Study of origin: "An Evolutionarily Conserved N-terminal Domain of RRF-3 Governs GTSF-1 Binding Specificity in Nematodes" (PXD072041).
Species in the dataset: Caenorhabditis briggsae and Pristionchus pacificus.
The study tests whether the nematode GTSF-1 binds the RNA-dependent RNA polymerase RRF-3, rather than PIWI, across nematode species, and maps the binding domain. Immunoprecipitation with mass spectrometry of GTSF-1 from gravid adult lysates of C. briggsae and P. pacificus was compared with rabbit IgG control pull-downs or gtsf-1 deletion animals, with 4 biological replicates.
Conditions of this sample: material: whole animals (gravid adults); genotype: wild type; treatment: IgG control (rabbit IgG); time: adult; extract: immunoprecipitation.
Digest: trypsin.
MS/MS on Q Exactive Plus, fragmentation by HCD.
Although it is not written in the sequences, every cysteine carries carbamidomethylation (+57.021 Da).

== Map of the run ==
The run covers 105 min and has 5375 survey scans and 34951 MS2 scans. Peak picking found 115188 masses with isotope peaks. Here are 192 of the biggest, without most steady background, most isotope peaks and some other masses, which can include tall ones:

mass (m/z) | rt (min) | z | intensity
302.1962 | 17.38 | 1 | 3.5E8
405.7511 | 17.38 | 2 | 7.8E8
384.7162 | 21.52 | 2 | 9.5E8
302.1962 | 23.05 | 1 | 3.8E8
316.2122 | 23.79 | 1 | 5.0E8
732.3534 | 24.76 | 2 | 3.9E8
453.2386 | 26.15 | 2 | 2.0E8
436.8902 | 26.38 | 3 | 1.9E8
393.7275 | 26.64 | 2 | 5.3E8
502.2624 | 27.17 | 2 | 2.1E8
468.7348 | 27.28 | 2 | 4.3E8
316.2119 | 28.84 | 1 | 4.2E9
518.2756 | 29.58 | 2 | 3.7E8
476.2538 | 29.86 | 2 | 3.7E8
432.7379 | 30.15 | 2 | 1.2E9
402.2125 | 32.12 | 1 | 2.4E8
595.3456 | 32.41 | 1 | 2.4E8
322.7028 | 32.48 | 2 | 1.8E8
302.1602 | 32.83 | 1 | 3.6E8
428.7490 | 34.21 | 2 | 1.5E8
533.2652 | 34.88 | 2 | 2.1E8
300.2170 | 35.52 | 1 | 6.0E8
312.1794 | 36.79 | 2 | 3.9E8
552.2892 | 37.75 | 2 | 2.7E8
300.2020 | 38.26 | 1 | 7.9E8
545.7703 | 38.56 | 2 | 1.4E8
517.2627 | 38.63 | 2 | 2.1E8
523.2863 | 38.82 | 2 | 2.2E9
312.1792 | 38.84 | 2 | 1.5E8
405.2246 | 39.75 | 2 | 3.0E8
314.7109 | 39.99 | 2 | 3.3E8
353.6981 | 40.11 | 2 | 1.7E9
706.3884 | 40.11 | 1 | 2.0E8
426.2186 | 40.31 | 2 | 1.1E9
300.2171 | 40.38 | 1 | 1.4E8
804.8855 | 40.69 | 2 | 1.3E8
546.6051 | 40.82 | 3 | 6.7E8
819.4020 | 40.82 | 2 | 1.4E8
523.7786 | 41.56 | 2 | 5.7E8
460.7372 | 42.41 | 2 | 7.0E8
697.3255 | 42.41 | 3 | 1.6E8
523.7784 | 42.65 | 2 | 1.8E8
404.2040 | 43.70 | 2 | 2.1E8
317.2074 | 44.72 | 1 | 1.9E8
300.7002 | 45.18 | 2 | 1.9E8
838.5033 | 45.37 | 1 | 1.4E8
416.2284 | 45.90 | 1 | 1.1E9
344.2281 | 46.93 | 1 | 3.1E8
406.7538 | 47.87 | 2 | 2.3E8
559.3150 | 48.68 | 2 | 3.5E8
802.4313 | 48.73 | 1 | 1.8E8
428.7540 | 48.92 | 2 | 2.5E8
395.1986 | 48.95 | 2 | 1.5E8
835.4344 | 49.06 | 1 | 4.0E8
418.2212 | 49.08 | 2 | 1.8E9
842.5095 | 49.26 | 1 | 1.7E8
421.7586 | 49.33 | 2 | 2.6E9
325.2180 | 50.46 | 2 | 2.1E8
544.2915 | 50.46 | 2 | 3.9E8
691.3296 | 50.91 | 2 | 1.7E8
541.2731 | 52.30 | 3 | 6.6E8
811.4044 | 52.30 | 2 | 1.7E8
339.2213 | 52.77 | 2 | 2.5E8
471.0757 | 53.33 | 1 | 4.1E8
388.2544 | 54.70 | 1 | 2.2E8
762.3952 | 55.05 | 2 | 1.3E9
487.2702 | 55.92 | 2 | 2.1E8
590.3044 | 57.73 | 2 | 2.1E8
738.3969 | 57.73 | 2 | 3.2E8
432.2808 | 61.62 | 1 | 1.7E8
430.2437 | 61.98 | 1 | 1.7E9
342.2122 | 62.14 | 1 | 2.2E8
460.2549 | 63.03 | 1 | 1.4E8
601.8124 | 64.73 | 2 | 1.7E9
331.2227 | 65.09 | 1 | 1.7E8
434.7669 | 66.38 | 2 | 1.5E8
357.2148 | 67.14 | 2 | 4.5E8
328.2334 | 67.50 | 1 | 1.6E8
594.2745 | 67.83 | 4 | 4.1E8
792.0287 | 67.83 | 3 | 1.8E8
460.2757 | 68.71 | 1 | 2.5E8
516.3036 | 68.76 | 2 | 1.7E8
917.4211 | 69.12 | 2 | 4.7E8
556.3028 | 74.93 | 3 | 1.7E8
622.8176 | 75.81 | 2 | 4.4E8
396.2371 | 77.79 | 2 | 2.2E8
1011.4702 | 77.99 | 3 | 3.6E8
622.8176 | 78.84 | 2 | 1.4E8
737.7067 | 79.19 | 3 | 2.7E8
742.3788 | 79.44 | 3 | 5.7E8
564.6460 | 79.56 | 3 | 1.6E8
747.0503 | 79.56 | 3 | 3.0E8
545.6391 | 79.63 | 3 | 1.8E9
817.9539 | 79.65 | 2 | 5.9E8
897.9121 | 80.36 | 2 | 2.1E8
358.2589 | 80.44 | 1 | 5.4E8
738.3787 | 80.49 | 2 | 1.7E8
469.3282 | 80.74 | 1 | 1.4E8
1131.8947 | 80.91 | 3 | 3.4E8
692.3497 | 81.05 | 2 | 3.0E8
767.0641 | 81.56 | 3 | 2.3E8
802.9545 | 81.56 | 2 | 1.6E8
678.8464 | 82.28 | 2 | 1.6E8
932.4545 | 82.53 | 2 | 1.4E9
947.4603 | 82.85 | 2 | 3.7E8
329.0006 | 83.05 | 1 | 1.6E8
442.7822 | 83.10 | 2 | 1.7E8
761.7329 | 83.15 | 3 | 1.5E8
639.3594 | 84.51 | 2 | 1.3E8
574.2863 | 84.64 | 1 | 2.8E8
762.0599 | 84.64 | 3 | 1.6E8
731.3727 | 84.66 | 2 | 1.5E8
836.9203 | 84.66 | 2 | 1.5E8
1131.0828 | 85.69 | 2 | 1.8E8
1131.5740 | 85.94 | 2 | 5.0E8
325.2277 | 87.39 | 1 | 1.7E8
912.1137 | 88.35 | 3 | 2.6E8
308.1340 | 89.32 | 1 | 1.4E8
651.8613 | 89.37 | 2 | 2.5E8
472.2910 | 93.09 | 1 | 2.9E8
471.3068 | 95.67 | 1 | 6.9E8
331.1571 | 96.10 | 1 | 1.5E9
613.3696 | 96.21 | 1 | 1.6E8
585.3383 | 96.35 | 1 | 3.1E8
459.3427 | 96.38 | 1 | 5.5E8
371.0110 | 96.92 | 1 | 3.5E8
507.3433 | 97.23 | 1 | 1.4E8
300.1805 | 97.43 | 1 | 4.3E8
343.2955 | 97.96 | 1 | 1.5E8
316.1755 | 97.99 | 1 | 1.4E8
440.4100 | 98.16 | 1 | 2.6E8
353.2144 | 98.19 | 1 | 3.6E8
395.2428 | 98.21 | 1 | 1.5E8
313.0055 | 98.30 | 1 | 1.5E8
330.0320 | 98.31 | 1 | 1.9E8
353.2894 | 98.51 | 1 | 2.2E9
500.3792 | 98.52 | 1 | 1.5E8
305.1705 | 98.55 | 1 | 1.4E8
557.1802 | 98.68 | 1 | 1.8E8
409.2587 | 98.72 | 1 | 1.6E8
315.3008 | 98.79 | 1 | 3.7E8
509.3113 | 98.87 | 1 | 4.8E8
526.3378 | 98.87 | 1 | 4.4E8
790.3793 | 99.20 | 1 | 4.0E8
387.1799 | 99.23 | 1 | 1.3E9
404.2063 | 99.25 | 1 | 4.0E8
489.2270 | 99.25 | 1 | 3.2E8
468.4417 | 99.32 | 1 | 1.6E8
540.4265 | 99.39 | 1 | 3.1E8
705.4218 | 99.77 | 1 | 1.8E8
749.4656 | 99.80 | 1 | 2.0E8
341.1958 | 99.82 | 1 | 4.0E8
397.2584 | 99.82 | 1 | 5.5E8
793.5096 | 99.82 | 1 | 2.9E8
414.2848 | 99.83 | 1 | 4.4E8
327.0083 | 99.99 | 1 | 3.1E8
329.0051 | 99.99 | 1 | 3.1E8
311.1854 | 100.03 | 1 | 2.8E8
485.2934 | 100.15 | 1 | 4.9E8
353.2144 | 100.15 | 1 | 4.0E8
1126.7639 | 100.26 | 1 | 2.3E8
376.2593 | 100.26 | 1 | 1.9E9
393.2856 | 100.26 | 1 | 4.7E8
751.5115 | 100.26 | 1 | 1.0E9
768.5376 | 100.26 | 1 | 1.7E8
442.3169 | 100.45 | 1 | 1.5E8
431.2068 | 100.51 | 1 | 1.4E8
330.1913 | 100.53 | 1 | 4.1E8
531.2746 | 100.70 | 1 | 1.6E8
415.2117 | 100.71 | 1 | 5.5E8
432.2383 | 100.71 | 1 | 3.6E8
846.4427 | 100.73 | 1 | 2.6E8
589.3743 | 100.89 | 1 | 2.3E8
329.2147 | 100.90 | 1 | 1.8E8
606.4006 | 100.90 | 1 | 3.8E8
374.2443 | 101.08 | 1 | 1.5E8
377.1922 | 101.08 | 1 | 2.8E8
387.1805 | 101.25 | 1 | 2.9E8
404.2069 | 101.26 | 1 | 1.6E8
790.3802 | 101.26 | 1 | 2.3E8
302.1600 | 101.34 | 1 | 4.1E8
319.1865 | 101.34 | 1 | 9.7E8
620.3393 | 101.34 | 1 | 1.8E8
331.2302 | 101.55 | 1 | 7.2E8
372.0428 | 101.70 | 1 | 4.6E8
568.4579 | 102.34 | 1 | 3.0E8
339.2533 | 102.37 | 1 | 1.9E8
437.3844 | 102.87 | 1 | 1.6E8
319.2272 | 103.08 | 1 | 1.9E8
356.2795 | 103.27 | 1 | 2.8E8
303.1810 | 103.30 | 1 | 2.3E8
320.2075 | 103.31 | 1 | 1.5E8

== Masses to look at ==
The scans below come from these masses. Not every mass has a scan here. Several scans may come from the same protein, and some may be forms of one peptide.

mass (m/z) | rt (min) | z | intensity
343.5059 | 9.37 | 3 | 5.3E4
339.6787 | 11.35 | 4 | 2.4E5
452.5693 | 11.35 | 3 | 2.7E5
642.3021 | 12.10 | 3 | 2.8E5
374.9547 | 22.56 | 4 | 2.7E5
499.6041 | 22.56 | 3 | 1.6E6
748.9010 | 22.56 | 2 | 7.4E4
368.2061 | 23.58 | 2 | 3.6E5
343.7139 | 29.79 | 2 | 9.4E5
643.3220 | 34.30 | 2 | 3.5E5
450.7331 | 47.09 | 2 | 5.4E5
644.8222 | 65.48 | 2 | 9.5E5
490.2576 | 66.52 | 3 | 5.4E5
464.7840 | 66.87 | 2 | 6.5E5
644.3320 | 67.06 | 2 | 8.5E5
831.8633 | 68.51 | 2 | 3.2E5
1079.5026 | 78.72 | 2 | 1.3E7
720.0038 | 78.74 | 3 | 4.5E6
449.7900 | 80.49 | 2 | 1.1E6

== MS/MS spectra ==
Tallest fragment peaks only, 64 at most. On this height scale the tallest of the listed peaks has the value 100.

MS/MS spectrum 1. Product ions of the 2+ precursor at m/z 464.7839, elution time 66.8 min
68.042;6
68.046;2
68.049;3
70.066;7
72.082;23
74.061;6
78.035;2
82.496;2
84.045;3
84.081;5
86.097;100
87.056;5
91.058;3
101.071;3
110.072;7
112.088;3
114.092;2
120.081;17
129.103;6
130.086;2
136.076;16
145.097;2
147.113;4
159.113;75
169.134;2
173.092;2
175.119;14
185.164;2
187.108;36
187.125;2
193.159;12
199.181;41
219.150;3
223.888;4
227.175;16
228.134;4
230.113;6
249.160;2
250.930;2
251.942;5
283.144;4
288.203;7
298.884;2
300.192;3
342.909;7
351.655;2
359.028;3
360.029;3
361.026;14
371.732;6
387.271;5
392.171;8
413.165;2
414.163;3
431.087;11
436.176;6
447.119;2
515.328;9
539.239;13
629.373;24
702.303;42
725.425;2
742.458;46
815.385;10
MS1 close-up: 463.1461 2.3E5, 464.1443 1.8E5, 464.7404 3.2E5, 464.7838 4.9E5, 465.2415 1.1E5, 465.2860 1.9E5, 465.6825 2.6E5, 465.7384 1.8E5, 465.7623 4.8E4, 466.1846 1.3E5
Top hit: SVLNQVLR
Confidence in the match: near certain, 99%
Protein: HECT-type E3 ubiquitin transferase (WBGene00279783, A0A2A6CJI6, Pristionchus pacificus)
Fragment matches: imm. V (72.082), imm. Q-17 (84.045), imm. L/I (86.097), imm. N (87.056), imm. Q (101.071), imm. R-17 (112.088), a2 (159.113), y1 (175.119), b2 (187.108), int. LN (228.134), y2 (288.203), b3 (300.192), y6^2+ (371.732), y3 (387.271), y4 (515.328), y5 (629.373), y6-17 (725.425), y6 (742.458)

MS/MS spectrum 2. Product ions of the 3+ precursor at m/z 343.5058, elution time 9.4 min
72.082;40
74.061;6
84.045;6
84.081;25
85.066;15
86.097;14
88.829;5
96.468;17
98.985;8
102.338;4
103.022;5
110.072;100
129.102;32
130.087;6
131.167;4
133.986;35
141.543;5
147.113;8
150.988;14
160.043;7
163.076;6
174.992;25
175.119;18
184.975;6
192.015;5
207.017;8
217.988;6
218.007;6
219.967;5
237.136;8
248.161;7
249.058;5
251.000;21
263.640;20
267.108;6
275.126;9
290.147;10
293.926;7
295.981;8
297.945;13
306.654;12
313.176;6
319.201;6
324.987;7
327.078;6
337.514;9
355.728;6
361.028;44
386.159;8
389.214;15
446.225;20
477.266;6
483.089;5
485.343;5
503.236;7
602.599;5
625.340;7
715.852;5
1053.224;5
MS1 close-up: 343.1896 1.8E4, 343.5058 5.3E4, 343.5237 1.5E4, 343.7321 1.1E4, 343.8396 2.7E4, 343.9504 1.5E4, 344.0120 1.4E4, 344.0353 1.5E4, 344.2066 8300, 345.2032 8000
Top hit: HHEVHVDR
Confidence in the match: near certain, 99%
Protein: Uncharacterized protein (WBGene00092310, A0A2A6CDL5, Pristionchus pacificus)
Fragment matches: imm. V (72.082), imm. E-18 (84.045), imm. H (110.072), y1 (175.119), y4^2+ (263.640), b2 (275.126), y2 (290.147), y5^2+ (313.176), b3-18 (386.159), y3 (389.214), y7^2+ (446.225), b4 (503.236), y5 (625.340)

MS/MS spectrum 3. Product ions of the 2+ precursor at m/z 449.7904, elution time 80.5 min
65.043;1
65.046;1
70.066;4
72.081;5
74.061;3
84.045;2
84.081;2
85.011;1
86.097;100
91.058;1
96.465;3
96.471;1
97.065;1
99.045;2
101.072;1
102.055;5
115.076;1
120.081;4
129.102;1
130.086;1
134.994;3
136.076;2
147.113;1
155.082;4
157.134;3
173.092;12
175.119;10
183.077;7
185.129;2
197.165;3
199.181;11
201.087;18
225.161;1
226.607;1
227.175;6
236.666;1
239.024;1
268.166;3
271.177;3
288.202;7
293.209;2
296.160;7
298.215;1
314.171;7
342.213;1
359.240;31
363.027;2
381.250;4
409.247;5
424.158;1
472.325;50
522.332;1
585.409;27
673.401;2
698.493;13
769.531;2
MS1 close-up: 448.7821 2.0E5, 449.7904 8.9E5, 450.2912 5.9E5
Top hit: EALLLAIR
Confidence in the match: near certain, 99%
Protein: HECT-type E3 ubiquitin transferase (WBGene00279783, A0A2A6CJI6, Pristionchus pacificus)
Fragment matches: imm. E-18 (84.045), imm. L/I (86.097), a1 (102.055), int. AL-28 (157.134), a2 (173.092), y1 (175.119), b2-18 (183.077), int. AL (185.129), int. LL-28 (199.181), b2 (201.087), int. LL (227.175), y4^2+ (236.666), y2-17 (271.177), y2 (288.202), y5^2+ (293.209), b3-18 (296.160), int. ALL (298.215), b3 (314.171), y3-17 (342.213), y3 (359.240), b4-18 (409.247), y4 (472.325), b5-18 (522.332), y5 (585.409), y6 (698.493), y7 (769.531)

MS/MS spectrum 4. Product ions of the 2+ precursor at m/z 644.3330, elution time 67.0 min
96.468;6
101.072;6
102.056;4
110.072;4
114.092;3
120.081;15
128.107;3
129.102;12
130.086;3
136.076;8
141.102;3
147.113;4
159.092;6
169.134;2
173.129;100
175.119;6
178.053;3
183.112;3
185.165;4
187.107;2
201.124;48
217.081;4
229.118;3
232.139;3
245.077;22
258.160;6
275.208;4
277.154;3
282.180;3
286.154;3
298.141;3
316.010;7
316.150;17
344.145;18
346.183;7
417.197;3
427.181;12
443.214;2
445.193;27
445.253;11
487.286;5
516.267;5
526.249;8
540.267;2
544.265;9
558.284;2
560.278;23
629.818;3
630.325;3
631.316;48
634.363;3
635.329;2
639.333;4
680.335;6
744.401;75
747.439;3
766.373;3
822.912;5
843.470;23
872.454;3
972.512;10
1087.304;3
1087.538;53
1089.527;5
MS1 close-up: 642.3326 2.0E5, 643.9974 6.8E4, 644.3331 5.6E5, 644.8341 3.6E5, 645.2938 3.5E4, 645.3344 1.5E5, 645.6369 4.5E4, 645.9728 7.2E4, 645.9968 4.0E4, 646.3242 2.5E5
Top hit: TVDEVLADVNGR
Confidence in the match: near certain, 99%
Protein: Fgt-1 (WBGene00110565, A0A2A6B7N2, Pristionchus pacificus)
Fragment matches: imm. E (102.056), a2 (173.129), y1 (175.119), b2-18 (183.112), b2 (201.124), int. DE-28 (217.081), int. EV (229.118), y2 (232.139), int. DE (245.077), b3-18 (298.141), b3 (316.150), int. VDE (344.145), y3 (346.183), a4 (417.197), b4-18 (427.181), int. VDEV (443.214), b4 (445.193), y4 (445.253), a5 (516.267), b5-18 (526.249), b5 (544.265), y5 (560.278), y6 (631.316), prec-18^2+ (635.329), b6-18 (639.333), y7 (744.401), y8 (843.470), y9 (972.512), y10 (1087.538)

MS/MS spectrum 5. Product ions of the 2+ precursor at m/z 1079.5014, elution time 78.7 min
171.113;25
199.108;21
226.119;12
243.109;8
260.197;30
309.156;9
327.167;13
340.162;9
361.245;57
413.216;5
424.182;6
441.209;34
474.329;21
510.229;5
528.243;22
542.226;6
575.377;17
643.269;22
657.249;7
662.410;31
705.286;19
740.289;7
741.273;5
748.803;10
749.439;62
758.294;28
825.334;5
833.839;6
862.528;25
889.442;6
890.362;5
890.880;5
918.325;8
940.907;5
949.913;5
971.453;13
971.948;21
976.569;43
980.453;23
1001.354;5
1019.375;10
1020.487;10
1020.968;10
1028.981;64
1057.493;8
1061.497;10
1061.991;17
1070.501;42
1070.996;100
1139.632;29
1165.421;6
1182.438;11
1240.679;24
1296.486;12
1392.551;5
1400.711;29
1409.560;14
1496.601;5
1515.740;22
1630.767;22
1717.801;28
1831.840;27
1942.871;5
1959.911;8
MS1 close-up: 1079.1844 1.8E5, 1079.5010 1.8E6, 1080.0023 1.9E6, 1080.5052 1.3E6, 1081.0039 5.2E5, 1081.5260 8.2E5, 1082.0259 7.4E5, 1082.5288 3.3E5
Top hit: TPQNSDDCTYNLSSTLTLK
Confidence in the match: near certain, 99%
Fragment matches: a2 (171.113), b2 (199.108), int. PQ (226.119), int. QN (243.109), y2 (260.197), b3-18 (309.156), b3 (327.167), int. PQN (340.162), y3 (361.245), a4 (413.216), b4-17 (424.182), b4 (441.209), y4 (474.329), b5-18 (510.229), b5 (528.243), y5 (575.377), b6 (643.269), int. PQNSDD (657.249), y6 (662.410), b7-18 (740.289), b7-17 (741.273), y7 (749.439), b7 (758.294), y8 (862.528), b8 (918.325), y17-18^2+ (971.453), y17-17^2+ (971.948), y9 (976.569), y17^2+ (980.453), b9 (1019.375), y18^2+ (1028.981), prec-18^2+ (1070.501), prec-17^2+ (1070.996), y10 (1139.632), b10-17 (1165.421), b10 (1182.438), y11 (1240.679), b11 (1296.486), b12-17 (1392.551), y12 (1400.711), b12 (1409.560), b13 (1496.601), y13 (1515.740), y14 (1630.767), y15 (1717.801), y16 (1831.840), y17-17 (1942.871), y17 (1959.911)

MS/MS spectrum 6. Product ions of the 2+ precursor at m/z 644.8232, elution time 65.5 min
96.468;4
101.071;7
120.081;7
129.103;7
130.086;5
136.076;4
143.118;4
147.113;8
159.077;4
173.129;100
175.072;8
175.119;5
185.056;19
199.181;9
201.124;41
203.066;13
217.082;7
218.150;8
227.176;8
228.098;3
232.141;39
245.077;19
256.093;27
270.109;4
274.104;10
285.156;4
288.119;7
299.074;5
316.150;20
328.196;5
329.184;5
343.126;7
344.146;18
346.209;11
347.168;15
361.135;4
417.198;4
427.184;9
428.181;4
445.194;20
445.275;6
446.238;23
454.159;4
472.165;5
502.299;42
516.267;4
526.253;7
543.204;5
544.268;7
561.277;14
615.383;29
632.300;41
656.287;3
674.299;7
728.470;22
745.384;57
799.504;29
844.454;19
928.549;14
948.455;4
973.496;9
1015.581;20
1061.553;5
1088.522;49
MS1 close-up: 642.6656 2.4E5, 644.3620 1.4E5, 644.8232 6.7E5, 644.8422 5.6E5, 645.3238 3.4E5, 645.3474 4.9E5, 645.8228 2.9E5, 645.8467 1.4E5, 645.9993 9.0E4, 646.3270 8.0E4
Relative to scan 4, this peptide measures about 0.98 Da heavier. The peaks in common include scan 4's b2, b3, b4, b5, y1 and y2. Moved by the same mass: that scan's y3 to 347.168, y4 to 446.238, y6 to 632.300, y7 to 745.384, y8 to 844.454.
Top hit: TVDEVLADVN(+0.98)GR
Confidence in the match: near certain, 99%
Protein: Fgt-1 (WBGene00110565, A0A2A6B7N2, Pristionchus pacificus)
Fragment matches: a2 (173.129), y1 (175.119), b2 (201.124), int. DE-28 (217.082), y2 (232.141), int. DE (245.077), b3 (316.150), int. VDE (344.146), y3 (347.168), a4 (417.198), b4-18 (427.184), b4 (445.194), y4 (446.238), a5 (516.267), b5-18 (526.253), b5 (544.268), y6 (632.300), y7 (745.384), y8 (844.454), y9 (973.496), y10 (1088.522)

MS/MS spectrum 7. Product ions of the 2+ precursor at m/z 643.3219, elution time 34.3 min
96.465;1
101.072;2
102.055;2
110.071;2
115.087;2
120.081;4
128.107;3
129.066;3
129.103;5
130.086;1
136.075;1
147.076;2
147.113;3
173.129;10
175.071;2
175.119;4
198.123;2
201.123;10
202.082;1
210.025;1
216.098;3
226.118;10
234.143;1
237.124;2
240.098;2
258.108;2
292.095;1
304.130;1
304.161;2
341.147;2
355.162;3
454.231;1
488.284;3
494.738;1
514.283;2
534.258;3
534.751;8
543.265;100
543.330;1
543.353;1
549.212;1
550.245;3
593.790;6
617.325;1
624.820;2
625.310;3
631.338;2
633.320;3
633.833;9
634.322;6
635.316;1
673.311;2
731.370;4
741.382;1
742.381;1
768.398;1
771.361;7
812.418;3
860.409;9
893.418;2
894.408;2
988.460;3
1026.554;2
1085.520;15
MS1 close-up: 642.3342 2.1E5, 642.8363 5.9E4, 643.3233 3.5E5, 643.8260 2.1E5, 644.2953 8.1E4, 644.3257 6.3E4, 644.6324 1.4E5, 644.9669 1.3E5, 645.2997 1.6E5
Top hit: VTPQENEAIER
Confidence in the match: near certain, 99%
Protein: Large ribosomal subunit protein mL50 (WBGene00114843, A0A2A6CJD1, Pristionchus pacificus)
Fragment matches: imm. Q (101.072), imm. E (102.055), a2 (173.129), y1 (175.119), int. PQ-28 (198.123), b2 (201.123), int. PQ (226.118), int. QE-18 (240.098), int. QE (258.108), y2 (304.161), int. PQE (355.162), y4 (488.284), y8^2+ (494.738), y9-18^2+ (534.258), y9-17^2+ (534.751), y9^2+ (543.265), y10^2+ (593.790), y5 (617.325), prec-18^2+ (634.322), y6 (731.370), y7 (860.409), y8 (988.460), y9 (1085.520)

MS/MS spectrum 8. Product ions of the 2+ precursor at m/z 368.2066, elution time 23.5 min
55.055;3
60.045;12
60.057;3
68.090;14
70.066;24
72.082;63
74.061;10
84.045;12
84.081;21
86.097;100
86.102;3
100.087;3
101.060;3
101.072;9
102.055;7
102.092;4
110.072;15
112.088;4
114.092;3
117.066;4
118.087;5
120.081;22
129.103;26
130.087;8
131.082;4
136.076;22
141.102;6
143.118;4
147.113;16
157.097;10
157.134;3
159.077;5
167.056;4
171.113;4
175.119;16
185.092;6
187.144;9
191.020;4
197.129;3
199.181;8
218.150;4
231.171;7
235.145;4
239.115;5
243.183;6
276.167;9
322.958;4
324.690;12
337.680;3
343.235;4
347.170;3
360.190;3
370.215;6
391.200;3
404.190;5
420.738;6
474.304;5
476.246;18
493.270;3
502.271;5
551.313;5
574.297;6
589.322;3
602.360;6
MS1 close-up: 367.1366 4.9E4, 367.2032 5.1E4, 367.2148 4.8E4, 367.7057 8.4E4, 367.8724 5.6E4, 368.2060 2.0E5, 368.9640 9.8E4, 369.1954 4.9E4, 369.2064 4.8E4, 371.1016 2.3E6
Top hit: SPYAVAK
Confidence in the match: very likely, 95%
Protein: GDP-mannose 4,6-dehydratase (WBGene00305226, A0A8R1Z737, Pristionchus pacificus)
Fragment matches: a1 (60.045), imm. P (70.066), imm. V (72.082), imm. K-17 (84.081), y1-18 (129.103), y1-17 (130.087), imm. Y (136.076), y1 (147.113), a2 (157.097), b2 (185.092), y2 (218.150), y5^2+ (276.167), y6^2+ (324.690)

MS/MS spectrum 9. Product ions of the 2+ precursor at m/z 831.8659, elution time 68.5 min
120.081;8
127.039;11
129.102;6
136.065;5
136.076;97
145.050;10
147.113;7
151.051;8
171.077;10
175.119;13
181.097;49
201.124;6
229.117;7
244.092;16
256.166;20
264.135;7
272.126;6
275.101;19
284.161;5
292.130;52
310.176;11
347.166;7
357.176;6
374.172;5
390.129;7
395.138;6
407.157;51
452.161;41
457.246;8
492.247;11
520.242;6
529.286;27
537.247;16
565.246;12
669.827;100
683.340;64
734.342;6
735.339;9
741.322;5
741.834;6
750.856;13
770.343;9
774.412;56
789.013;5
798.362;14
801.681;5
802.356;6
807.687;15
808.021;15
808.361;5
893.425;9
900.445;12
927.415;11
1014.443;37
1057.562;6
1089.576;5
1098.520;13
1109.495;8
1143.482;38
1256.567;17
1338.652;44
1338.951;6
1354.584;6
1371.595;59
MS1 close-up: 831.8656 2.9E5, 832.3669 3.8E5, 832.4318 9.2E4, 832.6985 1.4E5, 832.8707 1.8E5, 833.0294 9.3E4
Top hit: YQDLESEDPEFYK
Confidence in the match: near certain, 99%
Protein: HECT-type E3 ubiquitin transferase (WBGene00279783, A0A2A6CJI6, Pristionchus pacificus)
Fragment matches: imm. F (120.081), y1-18 (129.102), imm. Y (136.076), y1 (147.113), int. DL-28 (201.124), int. DL (229.117), int. QD (244.092), a2 (264.135), b2-17 (275.101), b2 (292.130), y2 (310.176), int. QDL (357.176), int. PEF (374.172), b3-17 (390.129), b3 (407.157), y3 (457.246), a4 (492.247), b4 (520.242), y5 (683.340), y12-18^2+ (741.322), y6 (798.362), y7 (927.415), y8 (1014.443), y9 (1143.482), y10 (1256.567), y11 (1371.595)

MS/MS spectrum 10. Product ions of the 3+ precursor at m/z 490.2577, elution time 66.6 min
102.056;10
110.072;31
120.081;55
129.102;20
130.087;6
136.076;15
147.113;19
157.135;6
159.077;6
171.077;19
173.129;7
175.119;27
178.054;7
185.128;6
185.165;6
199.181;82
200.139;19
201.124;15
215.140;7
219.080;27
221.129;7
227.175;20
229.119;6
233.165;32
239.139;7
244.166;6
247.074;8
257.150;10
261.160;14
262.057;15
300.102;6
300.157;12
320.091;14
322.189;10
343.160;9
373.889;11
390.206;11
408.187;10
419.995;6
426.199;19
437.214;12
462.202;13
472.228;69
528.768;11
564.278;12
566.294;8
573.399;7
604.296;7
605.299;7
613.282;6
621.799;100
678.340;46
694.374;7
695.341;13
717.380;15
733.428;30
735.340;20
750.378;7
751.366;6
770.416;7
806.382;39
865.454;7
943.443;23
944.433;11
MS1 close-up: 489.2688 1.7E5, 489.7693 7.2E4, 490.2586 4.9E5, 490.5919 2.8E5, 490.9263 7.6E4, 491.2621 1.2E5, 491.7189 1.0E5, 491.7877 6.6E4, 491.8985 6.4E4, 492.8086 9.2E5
Top hit: LLDAIHACGLTER
Confidence in the match: near certain, 99%
Protein: GDP-mannose 4,6-dehydratase (WBGene00305226, A0A8R1Z737, Pristionchus pacificus)
Fragment matches: imm. E (102.056), imm. H (110.072), int. AI-28 (157.135), y1 (175.119), int. AI (185.128), a2 (199.181), int. LD-28 (201.124), int. LT (215.140), b2 (227.175), int. LD (229.119), int. LDA (300.157), int. AIH (322.189), int. DAIH (437.214), y8^2+ (472.228), y9^2+ (528.768), y10^2+ (564.278), y11-17^2+ (613.282), y11^2+ (621.799), y12^2+ (678.340), y6 (735.340), y7 (806.382), y8 (943.443)

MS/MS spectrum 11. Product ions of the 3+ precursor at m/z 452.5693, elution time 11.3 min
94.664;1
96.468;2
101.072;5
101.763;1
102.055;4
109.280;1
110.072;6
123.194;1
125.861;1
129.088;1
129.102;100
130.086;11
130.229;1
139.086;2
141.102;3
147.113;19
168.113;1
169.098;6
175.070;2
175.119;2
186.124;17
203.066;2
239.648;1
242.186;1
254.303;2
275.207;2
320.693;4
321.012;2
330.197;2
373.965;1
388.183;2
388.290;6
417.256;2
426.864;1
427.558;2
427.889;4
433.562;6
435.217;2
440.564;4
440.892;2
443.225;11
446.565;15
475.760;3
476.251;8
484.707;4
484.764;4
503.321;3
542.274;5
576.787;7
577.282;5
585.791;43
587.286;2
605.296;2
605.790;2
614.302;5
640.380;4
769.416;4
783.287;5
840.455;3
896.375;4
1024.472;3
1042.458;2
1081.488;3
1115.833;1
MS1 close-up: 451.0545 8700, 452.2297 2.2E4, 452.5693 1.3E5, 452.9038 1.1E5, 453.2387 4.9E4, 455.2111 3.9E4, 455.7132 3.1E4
Top hit: GKSDQAEHDLKK
Confidence in the match: near certain, 99%
Protein: Fgt-1 (WBGene00110565, A0A2A6B7N2, Pristionchus pacificus)
Fragment matches: imm. Q (101.072), imm. E (102.055), imm. H (110.072), y1-18 (129.102), y1-17 (130.086), y1 (147.113), b2-18 (168.113), b2-17 (169.098), int. SD-28 (175.070), b2 (186.124), int. SD (203.066), int. LK (242.186), y2 (275.207), y5^2+ (320.693), b4 (388.183), y3 (388.290), y11^3+ (433.562), prec-18^3+ (446.565), y8-18^2+ (475.760), y8-17^2+ (476.251), b9^2+ (484.707), y8^2+ (484.764), y4 (503.321), y9^2+ (542.274), y10-18^2+ (576.787), y10-17^2+ (577.282), y10^2+ (585.791), b6 (587.286), b11^2+ (605.296), y5 (640.380), y6 (769.416), y7 (840.455), b10 (1081.488)

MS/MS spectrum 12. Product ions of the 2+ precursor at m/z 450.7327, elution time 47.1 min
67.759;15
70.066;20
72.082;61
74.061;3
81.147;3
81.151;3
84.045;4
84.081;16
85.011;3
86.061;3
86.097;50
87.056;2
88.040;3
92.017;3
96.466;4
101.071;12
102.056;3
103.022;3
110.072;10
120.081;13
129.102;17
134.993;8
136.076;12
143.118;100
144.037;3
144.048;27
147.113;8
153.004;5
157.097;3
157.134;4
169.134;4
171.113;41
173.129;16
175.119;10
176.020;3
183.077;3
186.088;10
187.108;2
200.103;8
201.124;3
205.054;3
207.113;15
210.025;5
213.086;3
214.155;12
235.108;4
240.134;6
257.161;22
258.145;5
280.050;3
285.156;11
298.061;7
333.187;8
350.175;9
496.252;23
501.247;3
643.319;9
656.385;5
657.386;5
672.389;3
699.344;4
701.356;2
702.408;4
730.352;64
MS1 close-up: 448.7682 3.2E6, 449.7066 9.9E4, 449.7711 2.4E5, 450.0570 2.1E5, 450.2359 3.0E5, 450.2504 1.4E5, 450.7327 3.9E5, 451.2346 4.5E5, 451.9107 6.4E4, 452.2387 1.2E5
Top hit: AVSFYSAR
Confidence in the match: likely, 70%
Protein: 2-oxoacid_dh domain-containing protein (WBGene00277052, A0A2A6BYH6, Pristionchus pacificus), if the peptide is right
Fragment matches: imm. V (72.082), imm. F (120.081), imm. Y (136.076), a2 (143.118), b2 (171.113), y1 (175.119), int. VS (187.108), int. SF-28 (207.113), int. SF (235.108), b3-18 (240.134), b3 (258.145), y3 (333.187), y4 (496.252), y5 (643.319), y6 (730.352)

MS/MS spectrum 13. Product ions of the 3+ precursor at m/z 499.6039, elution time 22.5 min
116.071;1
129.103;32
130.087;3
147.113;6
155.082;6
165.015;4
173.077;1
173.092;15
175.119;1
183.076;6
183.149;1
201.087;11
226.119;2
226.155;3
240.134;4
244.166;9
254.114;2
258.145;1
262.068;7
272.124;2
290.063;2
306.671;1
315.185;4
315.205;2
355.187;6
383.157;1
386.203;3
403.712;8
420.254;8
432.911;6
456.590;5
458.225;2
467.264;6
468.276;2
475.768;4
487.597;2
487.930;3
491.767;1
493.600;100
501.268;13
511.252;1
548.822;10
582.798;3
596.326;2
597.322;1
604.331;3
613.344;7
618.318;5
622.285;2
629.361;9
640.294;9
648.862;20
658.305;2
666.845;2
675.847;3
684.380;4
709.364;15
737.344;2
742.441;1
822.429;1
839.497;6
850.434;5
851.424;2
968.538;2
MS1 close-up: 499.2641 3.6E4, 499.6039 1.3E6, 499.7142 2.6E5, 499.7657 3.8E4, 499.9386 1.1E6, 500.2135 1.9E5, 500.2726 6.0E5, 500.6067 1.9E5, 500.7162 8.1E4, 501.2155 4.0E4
Top hit: EAAEKEPLKGEAPK
Confidence in the match: near certain, 99%
Protein: Fgt-1 (WBGene00110565, A0A2A6B7N2, Pristionchus pacificus)
Fragment matches: y1-18 (129.103), y1-17 (130.087), y1 (147.113), a2 (173.092), b2-18 (183.076), b2 (201.087), y2-18 (226.155), int. EK-18 (240.134), y2 (244.166), b3-18 (254.114), int. EK (258.145), b3 (272.124), y6-17^2+ (306.671), y6^2+ (315.185), y3 (315.205), b4-18 (383.157), int. KGEA (386.203), y8^2+ (420.254), y12^3+ (432.911), y13^3+ (456.590), int. AEKE (458.225), y9-18^2+ (475.768), prec-18^3+ (493.600), y5 (501.268), b5-18 (511.252), y10^2+ (548.822), b11-18^2+ (582.798), y11^2+ (613.344), b12-18^2+ (618.318), y6 (629.361), b6-18 (640.294), y12^2+ (648.862), b6 (658.305), b13-18^2+ (666.845), b13^2+ (675.847), y13^2+ (684.380), b7-18 (737.344), y7 (742.441), y8 (839.497), b8-18 (850.434), y9 (968.538)

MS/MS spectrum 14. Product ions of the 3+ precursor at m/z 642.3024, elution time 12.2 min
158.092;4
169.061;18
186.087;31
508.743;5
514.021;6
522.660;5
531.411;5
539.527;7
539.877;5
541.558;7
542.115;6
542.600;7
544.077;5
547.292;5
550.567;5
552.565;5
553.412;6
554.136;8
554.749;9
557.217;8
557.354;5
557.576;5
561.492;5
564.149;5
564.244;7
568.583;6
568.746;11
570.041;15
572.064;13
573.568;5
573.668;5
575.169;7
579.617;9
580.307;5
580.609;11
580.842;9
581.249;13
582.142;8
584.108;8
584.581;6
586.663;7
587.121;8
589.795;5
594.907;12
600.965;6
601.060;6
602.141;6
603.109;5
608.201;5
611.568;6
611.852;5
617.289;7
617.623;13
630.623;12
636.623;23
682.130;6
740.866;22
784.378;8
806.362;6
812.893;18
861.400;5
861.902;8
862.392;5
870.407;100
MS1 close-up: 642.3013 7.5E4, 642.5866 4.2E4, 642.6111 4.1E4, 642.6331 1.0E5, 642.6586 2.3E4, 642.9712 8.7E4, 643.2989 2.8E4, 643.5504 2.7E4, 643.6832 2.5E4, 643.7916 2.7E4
Top hit: unidentified

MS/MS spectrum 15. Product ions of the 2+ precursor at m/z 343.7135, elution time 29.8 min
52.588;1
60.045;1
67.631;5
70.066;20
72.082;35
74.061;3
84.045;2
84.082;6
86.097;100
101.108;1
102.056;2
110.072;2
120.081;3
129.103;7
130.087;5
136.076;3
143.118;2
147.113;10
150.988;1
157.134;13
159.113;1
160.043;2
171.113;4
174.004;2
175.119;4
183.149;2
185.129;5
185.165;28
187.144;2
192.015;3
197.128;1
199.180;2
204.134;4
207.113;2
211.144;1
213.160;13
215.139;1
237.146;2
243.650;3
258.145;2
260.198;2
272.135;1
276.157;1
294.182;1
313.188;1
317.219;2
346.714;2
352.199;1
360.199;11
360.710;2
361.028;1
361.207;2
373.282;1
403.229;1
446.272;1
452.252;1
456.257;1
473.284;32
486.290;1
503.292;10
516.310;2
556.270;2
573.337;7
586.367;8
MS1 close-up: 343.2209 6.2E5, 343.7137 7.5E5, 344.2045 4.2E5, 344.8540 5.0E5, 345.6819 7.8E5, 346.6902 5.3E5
Top hit: LGINAAK
Confidence in the match: likely, 65%
Protein: MMS19 nucleotide excision repair protein (WBGene00304658, A0A8R1Z870, Pristionchus pacificus), if the peptide is right
Fragment matches: imm. K-17 (84.082), imm. L/I (86.097), imm. K (101.108), y1-18 (129.103), y1-17 (130.087), a2 (143.118), y1 (147.113), b2 (171.113), y4 (403.229), b5-17 (452.252), y5 (516.310), y6 (573.337)

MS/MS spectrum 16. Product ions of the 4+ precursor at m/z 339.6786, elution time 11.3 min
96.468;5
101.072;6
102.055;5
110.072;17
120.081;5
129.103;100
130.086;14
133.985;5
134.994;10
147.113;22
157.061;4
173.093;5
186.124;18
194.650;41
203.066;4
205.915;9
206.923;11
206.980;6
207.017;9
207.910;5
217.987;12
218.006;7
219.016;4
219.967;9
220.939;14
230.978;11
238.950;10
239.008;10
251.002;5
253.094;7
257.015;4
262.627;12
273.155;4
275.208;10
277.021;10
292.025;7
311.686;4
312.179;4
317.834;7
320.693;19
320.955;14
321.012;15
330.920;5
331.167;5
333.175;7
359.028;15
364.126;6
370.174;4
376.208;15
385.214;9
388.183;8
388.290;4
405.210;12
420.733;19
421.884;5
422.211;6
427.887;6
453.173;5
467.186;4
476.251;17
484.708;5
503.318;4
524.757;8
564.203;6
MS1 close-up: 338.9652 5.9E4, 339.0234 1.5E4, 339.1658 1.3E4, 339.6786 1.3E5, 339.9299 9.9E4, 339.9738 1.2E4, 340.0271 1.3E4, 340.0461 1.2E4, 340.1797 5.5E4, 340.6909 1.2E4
Same neutral mass as scan 11, at another charge and at about the same time. Recurring here: scan 11's b2, b4, b9^2+, y1, y2, y3, y4 and y5^2+.
Top hit: GKSDQAEHDLKK
Confidence in the match: near certain, 99%
Protein: Fgt-1 (WBGene00110565, A0A2A6B7N2, Pristionchus pacificus)
Fragment matches: imm. Q (101.072), imm. E (102.055), imm. H (110.072), y1-18 (129.103), y1-17 (130.086), y1 (147.113), b2 (186.124), y3^2+ (194.650), b3 (273.155), y2 (275.208), y5-18^2+ (311.686), y5-17^2+ (312.179), y5^2+ (320.693), b4-18 (370.174), y6-18^2+ (376.208), y6^2+ (385.214), b4 (388.183), y3 (388.290), y7^2+ (420.733), int. AEHD (453.173), y8-17^2+ (476.251), b9^2+ (484.708), y4 (503.318)

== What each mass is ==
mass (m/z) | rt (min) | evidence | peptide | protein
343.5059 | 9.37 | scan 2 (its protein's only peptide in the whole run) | HHEVHVDR | Uncharacterized protein (A0A2A6CDL5) (rests on one peptide)
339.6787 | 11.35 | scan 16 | GKSDQAEHDLKK | Fgt-1 (A0A2A6B7N2)
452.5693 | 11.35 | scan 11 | GKSDQAEHDLKK | Fgt-1 (A0A2A6B7N2)
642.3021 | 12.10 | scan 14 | no label | -
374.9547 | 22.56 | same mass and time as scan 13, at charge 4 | EAAEKEPLKGEAPK | Fgt-1 (A0A2A6B7N2)
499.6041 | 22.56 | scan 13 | EAAEKEPLKGEAPK | Fgt-1 (A0A2A6B7N2)
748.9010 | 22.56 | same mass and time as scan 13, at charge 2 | EAAEKEPLKGEAPK | Fgt-1 (A0A2A6B7N2)
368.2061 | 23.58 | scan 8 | SPYAVAK | GDP-mannose 4,6-dehydratase (A0A8R1Z737)
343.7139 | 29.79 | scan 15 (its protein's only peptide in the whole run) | LGINAAK (uncertain) | MMS19 nucleotide excision repair protein (A0A8R1Z870), if the peptide is right (rests on one peptide)
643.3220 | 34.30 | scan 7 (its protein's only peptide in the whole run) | VTPQENEAIER | Large ribosomal subunit protein mL50 (A0A2A6CJD1) (rests on one peptide)
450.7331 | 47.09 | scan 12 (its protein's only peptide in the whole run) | AVSFYSAR (uncertain) | 2-oxoacid_dh domain-containing protein (A0A2A6BYH6), if the peptide is right (rests on one peptide)
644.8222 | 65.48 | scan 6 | TVDEVLADVN(+0.98)GR | Fgt-1 (A0A2A6B7N2)
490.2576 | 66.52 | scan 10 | LLDAIHACGLTER | GDP-mannose 4,6-dehydratase (A0A8R1Z737)
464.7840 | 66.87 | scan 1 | SVLNQVLR | HECT-type E3 ubiquitin transferase (A0A2A6CJI6)
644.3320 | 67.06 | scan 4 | TVDEVLADVNGR | Fgt-1 (A0A2A6B7N2)
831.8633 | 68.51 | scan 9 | YQDLESEDPEFYK | HECT-type E3 ubiquitin transferase (A0A2A6CJI6)
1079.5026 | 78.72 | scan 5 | TPQNSDDCTYNLSSTLTLK | -
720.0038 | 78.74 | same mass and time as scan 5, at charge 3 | TPQNSDDCTYNLSSTLTLK | -
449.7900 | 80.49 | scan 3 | EALLLAIR | HECT-type E3 ubiquitin transferase (A0A2A6CJI6)

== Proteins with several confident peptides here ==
- Scans 1, 3 and 9: 3 peptides of HECT-type E3 ubiquitin transferase (WBGene00279783, A0A2A6CJI6, Pristionchus pacificus). These scans cover residues 3998-4005, 4179-4191 and 4394-4401 of its 4410 residues.
- Scans 4, 6, 11, 13 and 16: 3 peptides of Fgt-1 (WBGene00110565, A0A2A6B7N2, Pristionchus pacificus). These scans cover residues 85-98, 315-326 and 569-580 of its 596 residues.
- Scans 8 and 10: 2 peptides of GDP-mannose 4,6-dehydratase (WBGene00305226, A0A8R1Z737, Pristionchus pacificus). These scans cover residues 146-158 and 188-194 of its 383 residues.